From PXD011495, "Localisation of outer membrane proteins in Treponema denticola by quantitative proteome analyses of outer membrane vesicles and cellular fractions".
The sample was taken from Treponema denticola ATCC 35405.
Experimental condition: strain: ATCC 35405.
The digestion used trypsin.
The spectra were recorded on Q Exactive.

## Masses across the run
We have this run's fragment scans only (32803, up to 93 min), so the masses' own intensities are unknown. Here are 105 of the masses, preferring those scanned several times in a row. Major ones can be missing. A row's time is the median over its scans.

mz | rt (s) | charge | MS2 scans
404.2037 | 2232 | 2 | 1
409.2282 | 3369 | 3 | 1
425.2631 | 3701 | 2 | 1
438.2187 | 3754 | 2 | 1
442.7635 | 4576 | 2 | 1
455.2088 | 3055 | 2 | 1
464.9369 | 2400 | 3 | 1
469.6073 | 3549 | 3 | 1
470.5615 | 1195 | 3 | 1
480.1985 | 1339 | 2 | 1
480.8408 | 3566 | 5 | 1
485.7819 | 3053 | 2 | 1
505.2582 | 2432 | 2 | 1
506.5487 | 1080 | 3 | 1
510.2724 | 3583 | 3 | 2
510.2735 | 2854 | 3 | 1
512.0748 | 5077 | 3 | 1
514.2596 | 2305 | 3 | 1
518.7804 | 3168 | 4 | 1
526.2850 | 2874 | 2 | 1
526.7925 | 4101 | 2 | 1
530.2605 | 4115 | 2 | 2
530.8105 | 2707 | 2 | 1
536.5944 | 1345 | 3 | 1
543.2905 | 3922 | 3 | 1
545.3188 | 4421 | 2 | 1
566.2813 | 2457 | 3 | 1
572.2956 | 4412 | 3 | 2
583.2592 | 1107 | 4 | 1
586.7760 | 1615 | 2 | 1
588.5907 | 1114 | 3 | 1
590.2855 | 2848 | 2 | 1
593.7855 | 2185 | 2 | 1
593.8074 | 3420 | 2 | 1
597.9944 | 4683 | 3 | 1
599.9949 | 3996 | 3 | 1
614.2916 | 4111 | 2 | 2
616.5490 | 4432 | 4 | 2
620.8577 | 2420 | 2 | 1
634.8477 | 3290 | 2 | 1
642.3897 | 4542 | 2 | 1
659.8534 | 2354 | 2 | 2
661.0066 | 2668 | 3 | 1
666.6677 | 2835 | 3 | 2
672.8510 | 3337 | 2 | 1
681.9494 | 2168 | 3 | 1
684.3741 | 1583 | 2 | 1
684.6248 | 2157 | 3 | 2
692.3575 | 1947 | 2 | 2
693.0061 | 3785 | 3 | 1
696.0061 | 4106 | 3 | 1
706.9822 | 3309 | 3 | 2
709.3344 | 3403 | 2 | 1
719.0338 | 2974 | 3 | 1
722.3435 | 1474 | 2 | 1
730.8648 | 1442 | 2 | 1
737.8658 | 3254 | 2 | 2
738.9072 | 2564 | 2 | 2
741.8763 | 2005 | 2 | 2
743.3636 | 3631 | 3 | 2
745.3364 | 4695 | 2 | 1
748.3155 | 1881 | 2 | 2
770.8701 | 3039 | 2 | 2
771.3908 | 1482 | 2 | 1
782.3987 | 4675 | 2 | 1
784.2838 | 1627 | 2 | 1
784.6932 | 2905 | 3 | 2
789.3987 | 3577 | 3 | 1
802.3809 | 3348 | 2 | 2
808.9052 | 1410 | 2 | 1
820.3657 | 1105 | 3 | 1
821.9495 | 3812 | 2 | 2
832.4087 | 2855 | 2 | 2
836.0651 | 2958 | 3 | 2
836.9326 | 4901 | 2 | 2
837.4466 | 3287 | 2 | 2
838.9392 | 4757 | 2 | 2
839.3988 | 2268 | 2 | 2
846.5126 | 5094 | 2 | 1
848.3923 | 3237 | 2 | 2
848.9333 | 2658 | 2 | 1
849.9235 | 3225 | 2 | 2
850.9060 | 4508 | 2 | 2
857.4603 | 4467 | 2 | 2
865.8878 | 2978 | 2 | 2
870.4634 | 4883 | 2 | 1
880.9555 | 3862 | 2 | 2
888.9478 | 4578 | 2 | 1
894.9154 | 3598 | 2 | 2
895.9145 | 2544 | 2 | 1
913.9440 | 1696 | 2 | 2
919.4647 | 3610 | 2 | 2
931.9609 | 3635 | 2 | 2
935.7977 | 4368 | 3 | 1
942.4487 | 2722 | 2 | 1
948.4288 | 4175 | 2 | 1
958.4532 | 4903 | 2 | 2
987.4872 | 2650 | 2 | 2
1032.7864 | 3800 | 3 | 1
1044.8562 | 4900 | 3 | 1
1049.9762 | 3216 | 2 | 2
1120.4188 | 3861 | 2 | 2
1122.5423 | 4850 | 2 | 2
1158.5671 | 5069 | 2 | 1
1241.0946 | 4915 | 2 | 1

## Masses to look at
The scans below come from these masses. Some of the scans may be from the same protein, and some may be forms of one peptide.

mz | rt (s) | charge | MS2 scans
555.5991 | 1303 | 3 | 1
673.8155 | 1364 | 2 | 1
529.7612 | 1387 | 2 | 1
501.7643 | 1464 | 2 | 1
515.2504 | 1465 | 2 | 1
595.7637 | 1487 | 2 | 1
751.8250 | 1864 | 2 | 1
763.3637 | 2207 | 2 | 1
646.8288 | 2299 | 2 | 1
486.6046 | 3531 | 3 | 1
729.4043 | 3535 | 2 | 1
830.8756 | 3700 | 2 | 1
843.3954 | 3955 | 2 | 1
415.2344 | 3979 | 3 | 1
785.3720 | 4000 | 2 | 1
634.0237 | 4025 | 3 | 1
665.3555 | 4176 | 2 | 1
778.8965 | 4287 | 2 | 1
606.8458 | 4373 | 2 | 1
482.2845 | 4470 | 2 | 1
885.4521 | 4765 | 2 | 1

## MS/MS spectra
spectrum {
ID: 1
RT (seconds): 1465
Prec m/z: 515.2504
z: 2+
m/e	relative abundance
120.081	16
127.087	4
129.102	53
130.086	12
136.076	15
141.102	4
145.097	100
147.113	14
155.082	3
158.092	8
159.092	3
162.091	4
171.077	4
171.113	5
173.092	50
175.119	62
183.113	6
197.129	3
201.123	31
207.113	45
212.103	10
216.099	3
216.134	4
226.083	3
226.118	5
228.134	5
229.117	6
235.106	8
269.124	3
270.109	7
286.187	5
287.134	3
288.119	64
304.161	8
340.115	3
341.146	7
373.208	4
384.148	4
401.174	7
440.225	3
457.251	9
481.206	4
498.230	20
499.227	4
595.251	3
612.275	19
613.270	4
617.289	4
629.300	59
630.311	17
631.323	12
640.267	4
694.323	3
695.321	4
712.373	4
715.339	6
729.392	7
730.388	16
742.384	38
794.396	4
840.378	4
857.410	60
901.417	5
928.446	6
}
Shortlist:
1) TADINPNER | 99%
Source protein: ClbS/DfsB family four-helix bundle protein (TDE_0659, Q73PY6)
Explained peaks: {"175.12": "y1", "304.16": "y2", "629.30": "y5", "742.38": "y6", "857.41": "y7", "928.45": "y8", "173.09": "b2", "288.12": "b3", "158.09": "y1-NH3", "287.13": "y2-NH3", "401.17": "y3-NH3", "498.23": "y4-NH3", "612.28": "y5-NH3", "840.38": "y7-NH3", "155.08": "b2-H2O", "270.11": "b3-H2O", "145.10": "a2", "201.12": "int DI-CO", "212.10": "int NP", "228.13": "int IN", "229.12": "int DI", "341.15": "int PNE"}

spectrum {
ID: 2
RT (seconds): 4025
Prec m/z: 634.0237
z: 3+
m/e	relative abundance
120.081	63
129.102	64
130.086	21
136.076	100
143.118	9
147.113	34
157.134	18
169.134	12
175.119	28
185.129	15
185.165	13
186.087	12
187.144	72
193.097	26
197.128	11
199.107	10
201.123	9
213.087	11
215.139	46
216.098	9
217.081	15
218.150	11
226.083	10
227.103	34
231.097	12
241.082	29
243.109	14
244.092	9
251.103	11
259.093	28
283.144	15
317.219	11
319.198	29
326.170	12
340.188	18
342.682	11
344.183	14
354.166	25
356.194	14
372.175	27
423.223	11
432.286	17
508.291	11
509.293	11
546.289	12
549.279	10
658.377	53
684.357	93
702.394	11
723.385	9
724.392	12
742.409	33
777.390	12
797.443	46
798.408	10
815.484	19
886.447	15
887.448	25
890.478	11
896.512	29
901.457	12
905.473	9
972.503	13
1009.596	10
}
Shortlist:
1) FKNQLLAIANEPEITAK | 98%
Source protein: TPR domain protein (TDE_1092, Q73NR0)
Explained peaks: {"147.11": "y1", "218.15": "y2", "319.20": "y3", "432.29": "y4", "658.38": "y6", "901.46": "y8", "972.50": "y9", "815.48": "b7", "129.10": "y1-H2O", "130.09": "y1-NH3", "201.12": "y2-NH3", "120.08": "imm. F"}

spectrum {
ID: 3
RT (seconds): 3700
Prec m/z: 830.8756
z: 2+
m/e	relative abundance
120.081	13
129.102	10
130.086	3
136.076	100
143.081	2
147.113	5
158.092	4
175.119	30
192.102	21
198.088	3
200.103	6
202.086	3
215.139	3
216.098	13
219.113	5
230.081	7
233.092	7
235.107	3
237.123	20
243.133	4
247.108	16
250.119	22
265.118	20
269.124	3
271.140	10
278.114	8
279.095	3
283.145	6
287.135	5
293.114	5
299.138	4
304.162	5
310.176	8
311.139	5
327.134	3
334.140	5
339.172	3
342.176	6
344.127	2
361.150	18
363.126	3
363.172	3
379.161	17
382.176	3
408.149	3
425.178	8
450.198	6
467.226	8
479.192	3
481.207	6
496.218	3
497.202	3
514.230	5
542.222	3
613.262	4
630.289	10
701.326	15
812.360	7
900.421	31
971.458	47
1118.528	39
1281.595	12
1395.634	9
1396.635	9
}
Shortlist:
1) YTNYFAAQAYYER selected as M+1 | 99%
Source protein: TPR domain protein (TDE_1092, Q73NR0)
Explained peaks: {"175.12": "y1", "304.16": "y2", "467.23": "y3", "630.29": "y4", "701.33": "y5", "900.42": "y7", "971.46": "y8", "1118.53": "y9", "1281.60": "y10", "1395.63": "y11", "265.12": "b2", "379.16": "b3", "542.22": "b4", "158.09": "y1-NH3", "287.14": "y2-NH3", "450.20": "y3-NH3", "613.26": "y4-NH3", "812.36": "y6-NH3", "247.11": "b2-H2O", "361.15": "b3-H2O", "237.12": "a2", "514.23": "a4", "143.08": "int AA", "198.09": "int TN-H2O", "200.10": "int AQ", "216.10": "int TN", "219.11": "int FA", "235.11": "int AY", "250.12": "int NY-CO", "271.14": "int AAQ", "278.11": "int NY", "283.15": "int YF-CO", "293.11": "int YE", "299.14": "int YY-CO", "311.14": "int YF", "327.13": "int YY", "342.18": "int AAQA", "382.18": "int YFA", "496.22": "int NYFA", "120.08": "imm. F", "136.08": "imm. Y", "1396.64": "y11 isotope"}

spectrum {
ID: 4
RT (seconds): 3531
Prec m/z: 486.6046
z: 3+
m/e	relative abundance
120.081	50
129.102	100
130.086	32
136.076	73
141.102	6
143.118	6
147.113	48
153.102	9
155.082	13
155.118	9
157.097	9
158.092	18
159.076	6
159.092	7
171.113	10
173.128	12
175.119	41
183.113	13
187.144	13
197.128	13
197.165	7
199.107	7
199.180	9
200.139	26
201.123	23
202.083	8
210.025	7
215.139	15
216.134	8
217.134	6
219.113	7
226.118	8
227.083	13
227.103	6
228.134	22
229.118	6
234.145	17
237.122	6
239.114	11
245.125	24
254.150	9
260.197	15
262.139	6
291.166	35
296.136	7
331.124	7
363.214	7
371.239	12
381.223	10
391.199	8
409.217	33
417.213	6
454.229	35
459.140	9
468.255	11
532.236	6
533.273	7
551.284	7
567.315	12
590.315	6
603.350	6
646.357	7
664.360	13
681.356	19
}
Shortlist:
1) KTYASLINLYGSK | 99%
Source protein: TPR domain protein (TDE_1092, Q73NR0)
Explained peaks: {"147.11": "y1", "234.15": "y2", "291.17": "y3", "454.23": "y4", "567.32": "y5", "681.36": "y6", "551.28": "b5", "129.10": "y1-H2O", "130.09": "y1-NH3", "216.13": "y2-H2O", "533.27": "b5-H2O", "646.36": "b6-H2O", "391.20": "int NLY", "136.08": "imm. Y"}

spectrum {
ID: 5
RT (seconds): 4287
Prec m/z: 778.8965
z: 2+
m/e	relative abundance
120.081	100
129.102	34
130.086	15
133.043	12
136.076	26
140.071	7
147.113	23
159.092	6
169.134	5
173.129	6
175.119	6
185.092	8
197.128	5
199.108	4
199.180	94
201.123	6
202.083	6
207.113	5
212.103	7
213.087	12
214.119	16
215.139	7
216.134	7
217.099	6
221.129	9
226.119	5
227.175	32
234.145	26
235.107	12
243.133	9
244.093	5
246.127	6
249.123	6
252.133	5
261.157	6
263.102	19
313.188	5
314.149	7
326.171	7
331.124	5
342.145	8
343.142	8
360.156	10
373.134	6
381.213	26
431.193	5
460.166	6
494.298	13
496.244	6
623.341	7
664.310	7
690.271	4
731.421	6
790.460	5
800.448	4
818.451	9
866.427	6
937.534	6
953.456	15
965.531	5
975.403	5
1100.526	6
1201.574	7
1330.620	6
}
Shortlist:
1) LIETFSNEELFSK | 99%
Source protein: ClbS/DfsB family four-helix bundle protein (TDE_0659, Q73PY6)
Explained peaks: {"147.11": "y1", "234.15": "y2", "381.21": "y3", "494.30": "y4", "623.34": "y5", "866.43": "y7", "953.46": "y8", "1100.53": "y9", "1201.57": "y10", "1330.62": "y11", "227.18": "b2", "129.10": "y1-H2O", "130.09": "y1-NH3", "216.13": "y2-H2O", "199.18": "a2", "202.08": "int SN", "207.11": "int FS-CO", "215.14": "int IE-CO", "217.10": "int FS-H2O", "221.13": "int TF-CO", "235.11": "int FS", "243.13": "int IE", "244.09": "int NE", "249.12": "int TF", "261.16": "int LF", "331.12": "int SNE", "373.13": "int NEE", "460.17": "int SNEE", "120.08": "imm. F"}

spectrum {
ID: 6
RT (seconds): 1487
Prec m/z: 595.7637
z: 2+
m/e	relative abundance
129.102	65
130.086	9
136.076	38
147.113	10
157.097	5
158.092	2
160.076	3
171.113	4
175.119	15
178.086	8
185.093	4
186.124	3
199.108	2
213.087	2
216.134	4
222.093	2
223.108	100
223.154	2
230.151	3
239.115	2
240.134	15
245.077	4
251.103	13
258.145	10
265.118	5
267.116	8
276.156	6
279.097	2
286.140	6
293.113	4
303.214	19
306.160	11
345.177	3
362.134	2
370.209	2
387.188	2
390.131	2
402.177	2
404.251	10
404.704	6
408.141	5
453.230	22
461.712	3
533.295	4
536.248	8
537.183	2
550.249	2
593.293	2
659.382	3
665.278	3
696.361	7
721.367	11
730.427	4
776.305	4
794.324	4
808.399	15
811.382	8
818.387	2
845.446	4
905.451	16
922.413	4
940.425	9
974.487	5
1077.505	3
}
Shortlist:
1) SYEDYEKEK | 99%
Source protein: TPR domain protein (TDE_1092, Q73NR0)
Explained peaks: {"147.11": "y1", "276.16": "y2", "404.25": "y3", "533.30": "y4", "696.36": "y5", "811.38": "y6", "940.43": "y7", "251.10": "b2", "129.10": "y1-H2O", "130.09": "y1-NH3", "258.15": "y2-H2O", "922.41": "y7-H2O", "461.71": "y7-H2O++", "362.13": "b3-H2O", "223.11": "a2", "245.08": "int ED", "265.12": "int YE-CO", "279.10": "int DY", "293.11": "int YE", "387.19": "int EKE", "390.13": "int YED-H2O", "408.14": "int YED", "537.18": "int EDYE", "550.25": "int YEKE", "136.08": "imm. Y"}

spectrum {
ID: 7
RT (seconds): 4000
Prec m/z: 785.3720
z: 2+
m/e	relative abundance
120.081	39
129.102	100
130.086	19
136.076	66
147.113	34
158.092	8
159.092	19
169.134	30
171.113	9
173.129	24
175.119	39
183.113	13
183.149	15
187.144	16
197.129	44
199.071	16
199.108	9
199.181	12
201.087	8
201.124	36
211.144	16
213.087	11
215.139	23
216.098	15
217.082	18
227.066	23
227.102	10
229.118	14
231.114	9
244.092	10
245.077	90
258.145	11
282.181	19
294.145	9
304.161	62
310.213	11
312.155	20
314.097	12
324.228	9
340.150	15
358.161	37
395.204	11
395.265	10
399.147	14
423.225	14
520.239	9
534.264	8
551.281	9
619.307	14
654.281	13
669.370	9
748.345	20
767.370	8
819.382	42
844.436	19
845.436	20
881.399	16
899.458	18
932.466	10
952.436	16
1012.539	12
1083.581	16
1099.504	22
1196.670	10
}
Shortlist:
1) EDLIFASNEQFEK | 99%
Source protein: ClbS/DfsB family four-helix bundle protein (TDE_0659, Q73PY6)
Explained peaks: {"147.11": "y1", "423.23": "y3", "551.28": "y4", "881.40": "y7", "952.44": "y8", "1099.50": "y9", "245.08": "b2", "358.16": "b3", "129.10": "y1-H2O", "130.09": "y1-NH3", "258.15": "y2-H2O", "227.07": "b2-H2O", "340.15": "b3-H2O", "217.08": "a2", "120.08": "imm. F"}
Looks chimeric with: SIKPEGDYTVDDTIAEVTDER, charge 3, m/z 785.04; its peaks: y1 175.12, b2 201.12, y2 304.16, y4 520.24, y5 619.31, y6 748.35, y7 819.38, y8 932.47

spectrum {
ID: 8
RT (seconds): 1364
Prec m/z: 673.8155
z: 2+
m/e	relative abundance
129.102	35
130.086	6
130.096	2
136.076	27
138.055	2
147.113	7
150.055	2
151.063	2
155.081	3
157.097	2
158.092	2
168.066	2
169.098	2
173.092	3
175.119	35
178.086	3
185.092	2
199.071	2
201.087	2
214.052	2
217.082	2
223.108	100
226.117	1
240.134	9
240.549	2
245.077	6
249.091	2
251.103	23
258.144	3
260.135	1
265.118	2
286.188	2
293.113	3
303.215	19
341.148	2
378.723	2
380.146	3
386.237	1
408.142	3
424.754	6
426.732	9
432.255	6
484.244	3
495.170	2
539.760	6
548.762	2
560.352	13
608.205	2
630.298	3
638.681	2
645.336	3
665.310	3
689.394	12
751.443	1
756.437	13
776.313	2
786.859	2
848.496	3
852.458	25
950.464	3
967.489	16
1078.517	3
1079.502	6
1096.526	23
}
Compared with scan 6, this peptide measures about 156.10 Da heavier. Shared peaks include scan 6's b2. Moved by the same mass: that scan's y1 to 303.22 (y2 here), y2 to 432.26 (y3 here), y3 to 560.35 (y4 here), y4 to 689.39 (y5 here), y5 to 852.46 (y6 here).
Shortlist:
1) SYEDYEKEKR | 99%
Source protein: TPR domain protein (TDE_1092, Q73NR0)
Explained peaks: {"175.12": "y1", "303.22": "y2", "432.26": "y3", "560.35": "y4", "689.39": "y5", "852.46": "y6", "426.73": "y6++", "967.49": "y7", "484.24": "y7++", "1096.53": "y8", "548.76": "y8++", "630.30": "y9++", "251.10": "b2", "380.15": "b3", "495.17": "b4", "158.09": "y1-NH3", "286.19": "y2-NH3", "950.46": "y7-NH3", "1078.52": "y8-H2O", "1079.50": "y8-NH3", "539.76": "y8-H2O++", "223.11": "a2", "665.31": "p-NH3++", "217.08": "int ED-CO", "240.13": "int EK-H2O", "245.08": "int ED", "258.14": "int EK", "265.12": "int YE-CO", "293.11": "int YE", "386.24": "int KEK", "408.14": "int YED", "136.08": "imm. Y"}

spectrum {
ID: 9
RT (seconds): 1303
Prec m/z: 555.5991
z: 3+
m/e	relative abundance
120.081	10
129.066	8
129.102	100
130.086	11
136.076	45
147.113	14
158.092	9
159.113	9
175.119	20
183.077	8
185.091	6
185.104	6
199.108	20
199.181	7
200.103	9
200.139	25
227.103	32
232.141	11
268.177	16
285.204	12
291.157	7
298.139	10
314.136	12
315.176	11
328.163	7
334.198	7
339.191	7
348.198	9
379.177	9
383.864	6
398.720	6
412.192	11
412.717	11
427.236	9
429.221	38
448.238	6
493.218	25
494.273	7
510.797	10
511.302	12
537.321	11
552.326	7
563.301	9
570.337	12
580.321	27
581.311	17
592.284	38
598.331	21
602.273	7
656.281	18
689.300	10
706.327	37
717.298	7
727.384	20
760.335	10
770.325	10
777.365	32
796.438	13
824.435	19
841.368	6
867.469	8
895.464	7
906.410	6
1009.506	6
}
Shortlist:
1) KRPESPEANYNM(ox)GR | 99%
Source protein: TPR domain protein (TDE_1092, Q73NR0)
Explained peaks: {"175.12": "y1", "232.14": "y2", "379.18": "y3", "493.22": "y4", "656.28": "y5", "770.33": "y6", "841.37": "y7", "285.20": "b2", "511.30": "b4", "598.33": "b5", "348.20": "b6++", "824.44": "b7", "412.72": "b7++", "895.46": "b8", "448.24": "b8++", "1009.51": "b9", "158.09": "y1-NH3", "315.18": "y3-CH4SO", "429.22": "y4-CH4SO", "592.28": "y5-CH4SO", "706.33": "y6-CH4SO", "777.37": "y7-CH4SO", "906.41": "y8-CH4SO", "760.34": "y13-NH3++", "268.18": "b2-NH3", "494.27": "b4-NH3", "580.32": "b5-H2O", "581.31": "b5-NH3", "291.16": "b5-NH3++", "339.19": "b6-H2O++", "570.34": "a5", "796.44": "a7", "867.47": "a8", "298.14": "int PEA", "314.14": "int PES", "136.08": "imm. Y"}

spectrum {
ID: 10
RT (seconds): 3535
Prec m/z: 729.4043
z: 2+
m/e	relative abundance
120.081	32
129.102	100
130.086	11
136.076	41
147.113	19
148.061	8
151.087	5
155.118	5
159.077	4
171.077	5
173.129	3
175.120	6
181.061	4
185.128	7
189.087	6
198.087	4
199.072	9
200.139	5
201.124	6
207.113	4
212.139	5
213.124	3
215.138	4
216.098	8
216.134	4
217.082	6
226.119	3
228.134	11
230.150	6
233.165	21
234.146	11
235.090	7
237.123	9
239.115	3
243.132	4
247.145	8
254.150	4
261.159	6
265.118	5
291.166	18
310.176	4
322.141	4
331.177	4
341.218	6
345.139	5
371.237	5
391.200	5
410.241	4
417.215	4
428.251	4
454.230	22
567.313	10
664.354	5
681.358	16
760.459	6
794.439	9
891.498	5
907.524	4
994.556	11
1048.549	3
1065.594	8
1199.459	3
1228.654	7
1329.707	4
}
Same neutral mass as scan 4, at another charge and at about the same time. Recurring here: that scan's y1, y2, y3, y4, y5 and y6.
Shortlist:
1) KTYASLINLYGSK | 99%
Source protein: TPR domain protein (TDE_1092, Q73NR0)
Explained peaks: {"147.11": "y1", "234.15": "y2", "291.17": "y3", "454.23": "y4", "567.31": "y5", "681.36": "y6", "794.44": "y7", "907.52": "y8", "994.56": "y9", "1065.59": "y10", "1228.65": "y11", "1329.71": "y12", "230.15": "b2", "891.50": "b8", "129.10": "y1-H2O", "130.09": "y1-NH3", "216.13": "y2-H2O", "212.14": "b2-H2O", "213.12": "b2-NH3", "322.14": "int YAS", "341.22": "int LIN", "391.20": "int NLY", "428.25": "int SLIN", "136.08": "imm. Y"}

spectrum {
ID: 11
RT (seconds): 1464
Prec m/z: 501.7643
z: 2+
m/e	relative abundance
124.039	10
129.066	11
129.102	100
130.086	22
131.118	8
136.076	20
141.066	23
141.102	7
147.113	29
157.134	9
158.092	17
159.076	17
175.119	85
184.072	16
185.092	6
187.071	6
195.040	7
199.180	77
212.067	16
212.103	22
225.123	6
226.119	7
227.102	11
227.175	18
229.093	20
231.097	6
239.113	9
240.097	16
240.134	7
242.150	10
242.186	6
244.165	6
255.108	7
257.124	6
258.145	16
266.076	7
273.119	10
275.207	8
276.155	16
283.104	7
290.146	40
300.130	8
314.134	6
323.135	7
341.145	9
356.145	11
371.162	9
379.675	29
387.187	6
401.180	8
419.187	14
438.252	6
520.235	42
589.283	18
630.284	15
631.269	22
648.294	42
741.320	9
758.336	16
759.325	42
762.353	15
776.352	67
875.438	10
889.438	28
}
Shortlist:
1) ILQQTEDR | 99%
Source protein: TPR domain protein (TDE_1092, Q73NR0)
Explained peaks: {"175.12": "y1", "290.15": "y2", "419.19": "y3", "520.24": "y4", "648.29": "y5", "776.35": "y6", "889.44": "y7", "227.18": "b2", "158.09": "y1-NH3", "273.12": "y2-NH3", "401.18": "y3-H2O", "630.28": "y5-H2O", "631.27": "y5-NH3", "758.34": "y6-H2O", "759.33": "y6-NH3", "379.68": "y6-H2O++", "199.18": "a2", "231.10": "int TE", "242.15": "int LQ", "257.12": "int QQ"}

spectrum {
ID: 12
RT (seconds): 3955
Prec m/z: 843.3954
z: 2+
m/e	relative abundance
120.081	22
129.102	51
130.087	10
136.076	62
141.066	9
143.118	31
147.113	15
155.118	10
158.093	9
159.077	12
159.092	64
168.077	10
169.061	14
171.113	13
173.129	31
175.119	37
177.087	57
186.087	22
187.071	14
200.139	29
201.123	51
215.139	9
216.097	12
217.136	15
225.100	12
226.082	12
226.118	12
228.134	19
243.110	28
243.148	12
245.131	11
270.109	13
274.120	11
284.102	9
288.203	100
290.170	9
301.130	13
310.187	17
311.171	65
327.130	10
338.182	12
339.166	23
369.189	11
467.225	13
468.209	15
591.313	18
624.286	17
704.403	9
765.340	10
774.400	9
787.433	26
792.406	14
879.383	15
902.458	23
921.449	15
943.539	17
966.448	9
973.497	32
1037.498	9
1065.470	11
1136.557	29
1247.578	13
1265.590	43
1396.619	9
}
Shortlist:
1) QGGIEYADM(ox)LSTDLR selected as M+1 | 99%
Source protein: TPR domain protein (TDE_1092, Q73NR0)
Explained peaks: {"175.12": "y1", "288.20": "y2", "591.31": "y5", "704.40": "y6", "966.45": "y8", "1037.50": "y9", "186.09": "b2", "243.11": "b3", "787.43": "y7-CH4SO", "902.46": "y8-CH4SO", "973.50": "y9-CH4SO", "1136.56": "y10-CH4SO", "168.08": "b2-H2O", "169.06": "b2-NH3", "225.10": "b3-H2O", "226.08": "b3-NH3", "338.18": "b4-H2O", "339.17": "b4-NH3", "467.23": "b5-H2O", "468.21": "b5-NH3", "158.09": "a2", "228.13": "int GGI", "136.08": "imm. Y"}

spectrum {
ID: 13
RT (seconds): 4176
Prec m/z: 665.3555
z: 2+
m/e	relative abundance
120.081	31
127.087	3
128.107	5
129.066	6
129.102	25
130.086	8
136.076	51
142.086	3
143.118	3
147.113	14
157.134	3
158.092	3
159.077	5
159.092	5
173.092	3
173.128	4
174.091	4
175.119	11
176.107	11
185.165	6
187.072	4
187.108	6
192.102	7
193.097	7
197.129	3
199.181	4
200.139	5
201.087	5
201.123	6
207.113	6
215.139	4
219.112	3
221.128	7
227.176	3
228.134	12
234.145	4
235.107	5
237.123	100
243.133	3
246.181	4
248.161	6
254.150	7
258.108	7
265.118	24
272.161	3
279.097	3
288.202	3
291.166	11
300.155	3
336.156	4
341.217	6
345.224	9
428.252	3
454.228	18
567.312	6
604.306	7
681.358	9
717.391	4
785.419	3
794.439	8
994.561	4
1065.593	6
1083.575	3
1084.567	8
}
Relative to scan 4, this peptide measures about 128.10 Da lighter. The peaks in common include that scan's y1, y2, y3, y4, y5 and y6.
Shortlist:
1) TYASLINLYGSK | 99%
Source protein: TPR domain protein (TDE_1092, Q73NR0)
Explained peaks: {"147.11": "y1", "234.15": "y2", "291.17": "y3", "454.23": "y4", "567.31": "y5", "681.36": "y6", "794.44": "y7", "994.56": "y9", "1065.59": "y10", "265.12": "b2", "336.16": "b3", "129.10": "y1-H2O", "130.09": "y1-NH3", "237.12": "a2", "159.08": "int AS", "173.13": "int SL-CO", "199.18": "int LI-CO", "200.14": "int IN-CO", "201.12": "int SL", "207.11": "int YA-CO", "227.18": "int LI", "228.13": "int IN", "235.11": "int YA", "254.15": "int ASL-H2O", "272.16": "int ASL", "341.22": "int LIN", "428.25": "int SLIN", "136.08": "imm. Y"}

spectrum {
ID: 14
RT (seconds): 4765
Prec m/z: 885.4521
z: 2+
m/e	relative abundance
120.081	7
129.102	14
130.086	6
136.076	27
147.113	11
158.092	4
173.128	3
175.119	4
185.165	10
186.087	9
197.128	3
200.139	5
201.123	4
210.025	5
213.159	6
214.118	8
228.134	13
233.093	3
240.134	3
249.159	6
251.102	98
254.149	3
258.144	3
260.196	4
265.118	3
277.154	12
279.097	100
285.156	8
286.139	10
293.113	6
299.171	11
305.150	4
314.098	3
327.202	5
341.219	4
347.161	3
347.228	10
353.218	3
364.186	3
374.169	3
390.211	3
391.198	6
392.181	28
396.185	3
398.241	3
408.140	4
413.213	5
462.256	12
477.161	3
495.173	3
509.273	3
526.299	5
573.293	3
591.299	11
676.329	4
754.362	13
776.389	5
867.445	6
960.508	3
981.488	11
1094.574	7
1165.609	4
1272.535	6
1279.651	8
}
Shortlist:
1) DYLVNAINLYEDSIK | 99%
Source protein: TPR domain protein (TDE_1092, Q73NR0)
Explained peaks: {"147.11": "y1", "260.20": "y2", "347.23": "y3", "462.26": "y4", "591.30": "y5", "754.36": "y6", "867.45": "y7", "981.49": "y8", "1094.57": "y9", "1165.61": "y10", "1279.65": "y11", "279.10": "b2", "392.18": "b3", "676.33": "b6", "129.10": "y1-H2O", "130.09": "y1-NH3", "573.29": "y5-H2O", "374.17": "b3-H2O", "251.10": "a2", "364.19": "a3", "158.09": "int NA-CO", "173.13": "int SI-CO", "185.17": "int LV-CO", "186.09": "int NA", "200.14": "int IN-CO", "201.12": "int SI", "213.16": "int LV", "214.12": "int VN", "228.13": "int IN", "249.16": "int YL-CO", "265.12": "int YE-CO", "277.15": "int YL", "285.16": "int VNA", "293.11": "int YE", "299.17": "int NAI", "327.20": "int LVN", "341.22": "int INL", "391.20": "int NLY", "398.24": "int LVNA", "408.14": "int YED", "413.21": "int NAIN", "495.17": "int YEDS", "136.08": "imm. Y"}

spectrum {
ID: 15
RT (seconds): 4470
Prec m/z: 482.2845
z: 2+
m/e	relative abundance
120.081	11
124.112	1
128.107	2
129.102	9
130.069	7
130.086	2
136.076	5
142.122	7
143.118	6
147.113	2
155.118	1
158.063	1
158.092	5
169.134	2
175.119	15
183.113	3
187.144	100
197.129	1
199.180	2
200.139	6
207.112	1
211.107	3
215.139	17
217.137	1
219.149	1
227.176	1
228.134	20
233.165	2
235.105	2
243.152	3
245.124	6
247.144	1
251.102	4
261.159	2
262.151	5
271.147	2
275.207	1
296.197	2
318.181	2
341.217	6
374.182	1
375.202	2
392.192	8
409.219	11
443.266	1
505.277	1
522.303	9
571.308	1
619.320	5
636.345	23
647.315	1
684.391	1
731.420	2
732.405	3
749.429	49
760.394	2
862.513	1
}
Shortlist:
1) TILNIFSR | 99%
Source protein: Membrane protein, putative (TDE_0586, Q73Q58)
Explained peaks: {"175.12": "y1", "262.15": "y2", "409.22": "y3", "522.30": "y4", "636.35": "y5", "749.43": "y6", "862.51": "y7", "215.14": "b2", "158.09": "y1-NH3", "245.12": "y2-NH3", "392.19": "y3-NH3", "505.28": "y4-NH3", "619.32": "y5-NH3", "731.42": "y6-H2O", "732.41": "y6-NH3", "197.13": "b2-H2O", "187.14": "a2", "199.18": "int IL-CO", "200.14": "int LN-CO", "227.18": "int IL", "228.13": "int LN", "233.17": "int IF-CO", "261.16": "int IF", "341.22": "int ILN", "375.20": "int NIF", "120.08": "imm. F"}

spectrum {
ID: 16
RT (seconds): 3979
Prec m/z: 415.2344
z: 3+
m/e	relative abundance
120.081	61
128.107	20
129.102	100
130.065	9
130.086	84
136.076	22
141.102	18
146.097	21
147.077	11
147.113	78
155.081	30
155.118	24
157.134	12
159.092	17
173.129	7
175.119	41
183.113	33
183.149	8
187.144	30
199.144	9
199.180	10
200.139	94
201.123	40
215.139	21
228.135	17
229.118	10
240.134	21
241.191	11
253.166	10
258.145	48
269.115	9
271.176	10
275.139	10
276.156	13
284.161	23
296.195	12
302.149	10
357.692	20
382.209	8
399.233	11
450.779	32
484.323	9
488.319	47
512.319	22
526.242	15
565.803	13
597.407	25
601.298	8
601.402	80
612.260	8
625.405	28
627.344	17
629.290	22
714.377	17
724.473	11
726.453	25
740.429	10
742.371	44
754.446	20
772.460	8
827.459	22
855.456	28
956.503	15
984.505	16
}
Shortlist:
1) IDDLRELLEK | 99%
Source protein: TPR domain protein (TDE_1092, Q73NR0)
Explained peaks: {"147.11": "y1", "276.16": "y2", "450.78": "y7++", "565.80": "y9++", "229.12": "b2", "742.37": "b6", "855.46": "b7", "129.10": "y1-H2O", "130.09": "y1-NH3", "258.15": "y2-H2O", "201.12": "a2", "714.38": "a6", "827.46": "a7", "399.23": "int LRE", "512.32": "int LREL"}

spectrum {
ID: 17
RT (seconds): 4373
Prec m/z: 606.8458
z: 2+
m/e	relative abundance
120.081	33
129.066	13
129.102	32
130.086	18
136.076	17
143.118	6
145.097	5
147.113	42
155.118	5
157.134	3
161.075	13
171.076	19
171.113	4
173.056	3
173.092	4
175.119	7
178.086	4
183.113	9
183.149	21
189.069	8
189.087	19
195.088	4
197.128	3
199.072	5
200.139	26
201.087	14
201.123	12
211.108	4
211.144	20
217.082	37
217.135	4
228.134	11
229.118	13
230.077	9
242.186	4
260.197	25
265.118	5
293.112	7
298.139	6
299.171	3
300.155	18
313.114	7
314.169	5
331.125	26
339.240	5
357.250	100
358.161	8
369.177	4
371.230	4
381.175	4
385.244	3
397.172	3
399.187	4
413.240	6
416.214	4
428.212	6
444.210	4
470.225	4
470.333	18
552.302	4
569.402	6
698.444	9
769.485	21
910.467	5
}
Shortlist:
1) TDNLAEVLPLK | 99%
Source protein: TPR domain protein (TDE_1092, Q73NR0)
Explained peaks: {"147.11": "y1", "260.20": "y2", "357.25": "y3", "470.33": "y4", "569.40": "y5", "698.44": "y6", "769.49": "y7", "385.24": "y7++", "217.08": "b2", "331.13": "b3", "444.21": "b4", "129.10": "y1-H2O", "130.09": "y1-NH3", "242.19": "y2-H2O", "339.24": "y3-H2O", "199.07": "b2-H2O", "313.11": "b3-H2O", "189.09": "a2", "416.21": "a4", "173.09": "int AE-CO", "183.15": "int LP-CO", "200.14": "int NL-CO", "201.09": "int AE", "201.12": "int EV-CO", "211.11": "int EV-H2O", "211.14": "int LP", "228.13": "int NL", "229.12": "int EV", "230.08": "int DN", "299.17": "int NLA", "300.16": "int AEV", "314.17": "int LAE", "413.24": "int LAEV", "428.21": "int NLAE"}

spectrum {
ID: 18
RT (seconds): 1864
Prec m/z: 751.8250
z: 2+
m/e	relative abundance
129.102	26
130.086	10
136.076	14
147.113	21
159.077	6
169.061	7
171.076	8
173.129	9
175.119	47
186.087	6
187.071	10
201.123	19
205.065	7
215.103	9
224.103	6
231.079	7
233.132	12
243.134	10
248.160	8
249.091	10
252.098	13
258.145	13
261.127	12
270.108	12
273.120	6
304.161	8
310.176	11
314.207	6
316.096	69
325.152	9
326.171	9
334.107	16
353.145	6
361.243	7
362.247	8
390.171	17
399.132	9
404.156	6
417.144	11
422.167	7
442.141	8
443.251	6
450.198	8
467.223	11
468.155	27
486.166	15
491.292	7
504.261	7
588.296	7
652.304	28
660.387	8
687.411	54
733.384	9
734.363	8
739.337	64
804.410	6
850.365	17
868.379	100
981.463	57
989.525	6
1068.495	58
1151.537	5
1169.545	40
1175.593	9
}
Shortlist:
1) EGM(ox)TSIESGQYER | 99%
Source protein: TPR domain protein (TDE_1092, Q73NR0)
Explained peaks: {"175.12": "y1", "304.16": "y2", "467.22": "y3", "652.30": "y5", "739.34": "y6", "868.38": "y7", "981.46": "y8", "1068.50": "y9", "1169.55": "y10", "187.07": "b2", "334.11": "b3", "450.20": "y3-NH3", "850.37": "y7-H2O", "1151.54": "y10-H2O", "169.06": "b2-H2O", "270.11": "b3-CH4SO", "316.10": "b3-H2O", "417.14": "b4-H2O", "159.08": "a2", "173.13": "int SI-CO", "186.09": "int GQ", "201.12": "int SI", "205.07": "int GM(ox)", "231.08": "int M(ox)T-H2O", "243.13": "int IE", "249.09": "int M(ox)T", "273.12": "int SGQ", "136.08": "imm. Y"}

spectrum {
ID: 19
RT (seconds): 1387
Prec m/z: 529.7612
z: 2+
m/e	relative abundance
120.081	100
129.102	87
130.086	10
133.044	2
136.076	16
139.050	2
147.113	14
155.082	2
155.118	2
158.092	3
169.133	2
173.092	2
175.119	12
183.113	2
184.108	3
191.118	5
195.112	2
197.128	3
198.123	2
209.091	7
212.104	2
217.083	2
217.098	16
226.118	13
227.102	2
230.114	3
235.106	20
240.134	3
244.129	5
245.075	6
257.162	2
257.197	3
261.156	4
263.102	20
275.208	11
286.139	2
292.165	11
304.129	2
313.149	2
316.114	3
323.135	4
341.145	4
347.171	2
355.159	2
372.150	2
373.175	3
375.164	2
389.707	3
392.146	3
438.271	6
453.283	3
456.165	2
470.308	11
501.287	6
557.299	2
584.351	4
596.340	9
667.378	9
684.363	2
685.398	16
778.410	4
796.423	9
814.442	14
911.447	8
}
Shortlist:
1) FDEAGTYKK | 99%
Source protein: TPR domain protein (TDE_1092, Q73NR0)
Explained peaks: {"147.11": "y1", "275.21": "y2", "438.27": "y3", "596.34": "y5", "667.38": "y6", "796.42": "y7", "911.45": "y8", "263.10": "b2", "392.15": "b3", "129.10": "y1-H2O", "130.09": "y1-NH3", "257.20": "y2-H2O", "261.16": "y4-H2O++", "778.41": "y7-H2O", "389.71": "y7-H2O++", "235.11": "a2", "212.10": "int AGT-H2O", "217.08": "int DE-CO", "230.11": "int AGT", "245.08": "int DE", "292.17": "int YK", "316.11": "int DEA", "120.08": "imm. F", "136.08": "imm. Y"}
Looks chimeric with: DKETNPVVR, charge 2, m/z 529.29; its peaks: y1 175.12, b2 244.13, b3 373.18, y4 470.31, y5 584.35, y6 685.40, y7 814.44

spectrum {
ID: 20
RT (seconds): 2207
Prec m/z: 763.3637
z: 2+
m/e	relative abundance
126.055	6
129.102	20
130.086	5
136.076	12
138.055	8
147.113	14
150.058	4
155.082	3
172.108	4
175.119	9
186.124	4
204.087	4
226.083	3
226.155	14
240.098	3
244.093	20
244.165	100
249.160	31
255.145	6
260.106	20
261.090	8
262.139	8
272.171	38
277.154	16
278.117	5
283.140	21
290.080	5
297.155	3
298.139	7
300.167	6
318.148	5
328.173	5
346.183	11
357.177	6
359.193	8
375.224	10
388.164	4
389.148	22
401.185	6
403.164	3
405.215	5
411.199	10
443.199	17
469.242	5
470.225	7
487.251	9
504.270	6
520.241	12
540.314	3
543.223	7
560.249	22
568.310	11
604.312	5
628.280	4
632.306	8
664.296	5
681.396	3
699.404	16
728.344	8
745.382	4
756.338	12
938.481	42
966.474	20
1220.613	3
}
Shortlist: not identified

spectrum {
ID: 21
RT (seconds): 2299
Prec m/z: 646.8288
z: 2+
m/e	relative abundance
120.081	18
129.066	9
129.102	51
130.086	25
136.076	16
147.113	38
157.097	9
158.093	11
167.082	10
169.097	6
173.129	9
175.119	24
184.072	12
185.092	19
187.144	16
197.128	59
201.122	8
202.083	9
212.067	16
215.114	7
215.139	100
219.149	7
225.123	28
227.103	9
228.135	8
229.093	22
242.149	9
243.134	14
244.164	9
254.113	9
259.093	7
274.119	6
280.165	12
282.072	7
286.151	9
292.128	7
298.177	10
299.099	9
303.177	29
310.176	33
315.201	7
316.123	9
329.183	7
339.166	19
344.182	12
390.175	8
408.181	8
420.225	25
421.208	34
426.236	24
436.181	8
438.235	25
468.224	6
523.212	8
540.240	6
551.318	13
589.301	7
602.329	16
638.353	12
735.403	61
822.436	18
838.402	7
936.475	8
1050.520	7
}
Shortlist:
1) ELNNSPSIQYK | 99%
Source protein: TPR domain protein (TDE_1092, Q73NR0)
Explained peaks: {"147.11": "y1", "310.18": "y2", "438.24": "y3", "551.32": "y4", "638.35": "y5", "735.40": "y6", "822.44": "y7", "936.48": "y8", "1050.52": "y9", "243.13": "b2", "129.10": "y1-H2O", "130.09": "y1-NH3", "420.23": "y3-H2O", "421.21": "y3-NH3", "225.12": "b2-H2O", "339.17": "b3-H2O", "540.24": "b5-H2O", "215.14": "a2", "329.18": "a3", "157.10": "int SP-CO", "167.08": "int SP-H2O", "173.13": "int SI-CO", "184.07": "int NS-H2O", "185.09": "int SP", "201.12": "int SI", "202.08": "int NS", "228.14": "int LN", "229.09": "int NN", "242.15": "int IQ", "280.17": "int PSI-H2O", "292.13": "int QY", "298.18": "int PSI", "316.12": "int NNS", "426.24": "int PSIQ", "589.30": "int PSIQY", "136.08": "imm. Y"}

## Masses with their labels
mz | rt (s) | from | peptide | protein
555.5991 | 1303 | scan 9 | KRPESPEANYNM(ox)GR | TPR domain protein (Q73NR0)
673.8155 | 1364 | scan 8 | SYEDYEKEKR | TPR domain protein (Q73NR0)
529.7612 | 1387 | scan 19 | FDEAGTYKK | TPR domain protein (Q73NR0)
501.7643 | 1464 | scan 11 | ILQQTEDR | TPR domain protein (Q73NR0)
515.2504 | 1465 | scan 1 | TADINPNER | ClbS/DfsB family four-helix bundle protein (Q73PY6)
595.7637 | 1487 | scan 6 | SYEDYEKEK | TPR domain protein (Q73NR0)
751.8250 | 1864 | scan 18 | EGM(ox)TSIESGQYER | TPR domain protein (Q73NR0)
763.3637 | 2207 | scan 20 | unknown | -
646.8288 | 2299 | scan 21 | ELNNSPSIQYK | TPR domain protein (Q73NR0)
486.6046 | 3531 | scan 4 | KTYASLINLYGSK | TPR domain protein (Q73NR0)
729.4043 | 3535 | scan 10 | KTYASLINLYGSK | TPR domain protein (Q73NR0)
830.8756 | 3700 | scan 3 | YTNYFAAQAYYER selected as M+1 | TPR domain protein (Q73NR0)
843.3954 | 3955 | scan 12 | QGGIEYADM(ox)LSTDLR selected as M+1 | TPR domain protein (Q73NR0)
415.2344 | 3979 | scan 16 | IDDLRELLEK | TPR domain protein (Q73NR0)
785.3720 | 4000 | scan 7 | EDLIFASNEQFEK | ClbS/DfsB family four-helix bundle protein (Q73PY6)
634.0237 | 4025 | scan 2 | FKNQLLAIANEPEITAK | TPR domain protein (Q73NR0)
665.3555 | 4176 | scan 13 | TYASLINLYGSK | TPR domain protein (Q73NR0)
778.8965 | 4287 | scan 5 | LIETFSNEELFSK | ClbS/DfsB family four-helix bundle protein (Q73PY6)
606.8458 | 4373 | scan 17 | TDNLAEVLPLK | TPR domain protein (Q73NR0)
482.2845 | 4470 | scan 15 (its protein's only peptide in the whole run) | TILNIFSR | Membrane protein, putative (Q73Q58) (rests on one peptide)
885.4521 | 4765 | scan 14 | DYLVNAINLYEDSIK | TPR domain protein (Q73NR0)

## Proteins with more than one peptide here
- Scans 1, 5 and 7: 3 peptides of ClbS/DfsB family four-helix bundle protein (TDE_0659, Q73PY6). These scans cover residues 8-20, 34-42 and 118-130 of its 170 residues.
- Scans 2, 3, 4, 6, 8, 9, 10, 11, 12, 13, 14, 16, 17, 18, 19 and 21: 15 peptides of TPR domain protein (TDE_1092, Q73NR0). These scans cover residues 10-26, 537-546, 593-605, 610-618, 655-669, 716-728, 742-752, 791-800, 804-817, 830-844, 930-940, 982-994 and 1112-1119 of its 1119 residues.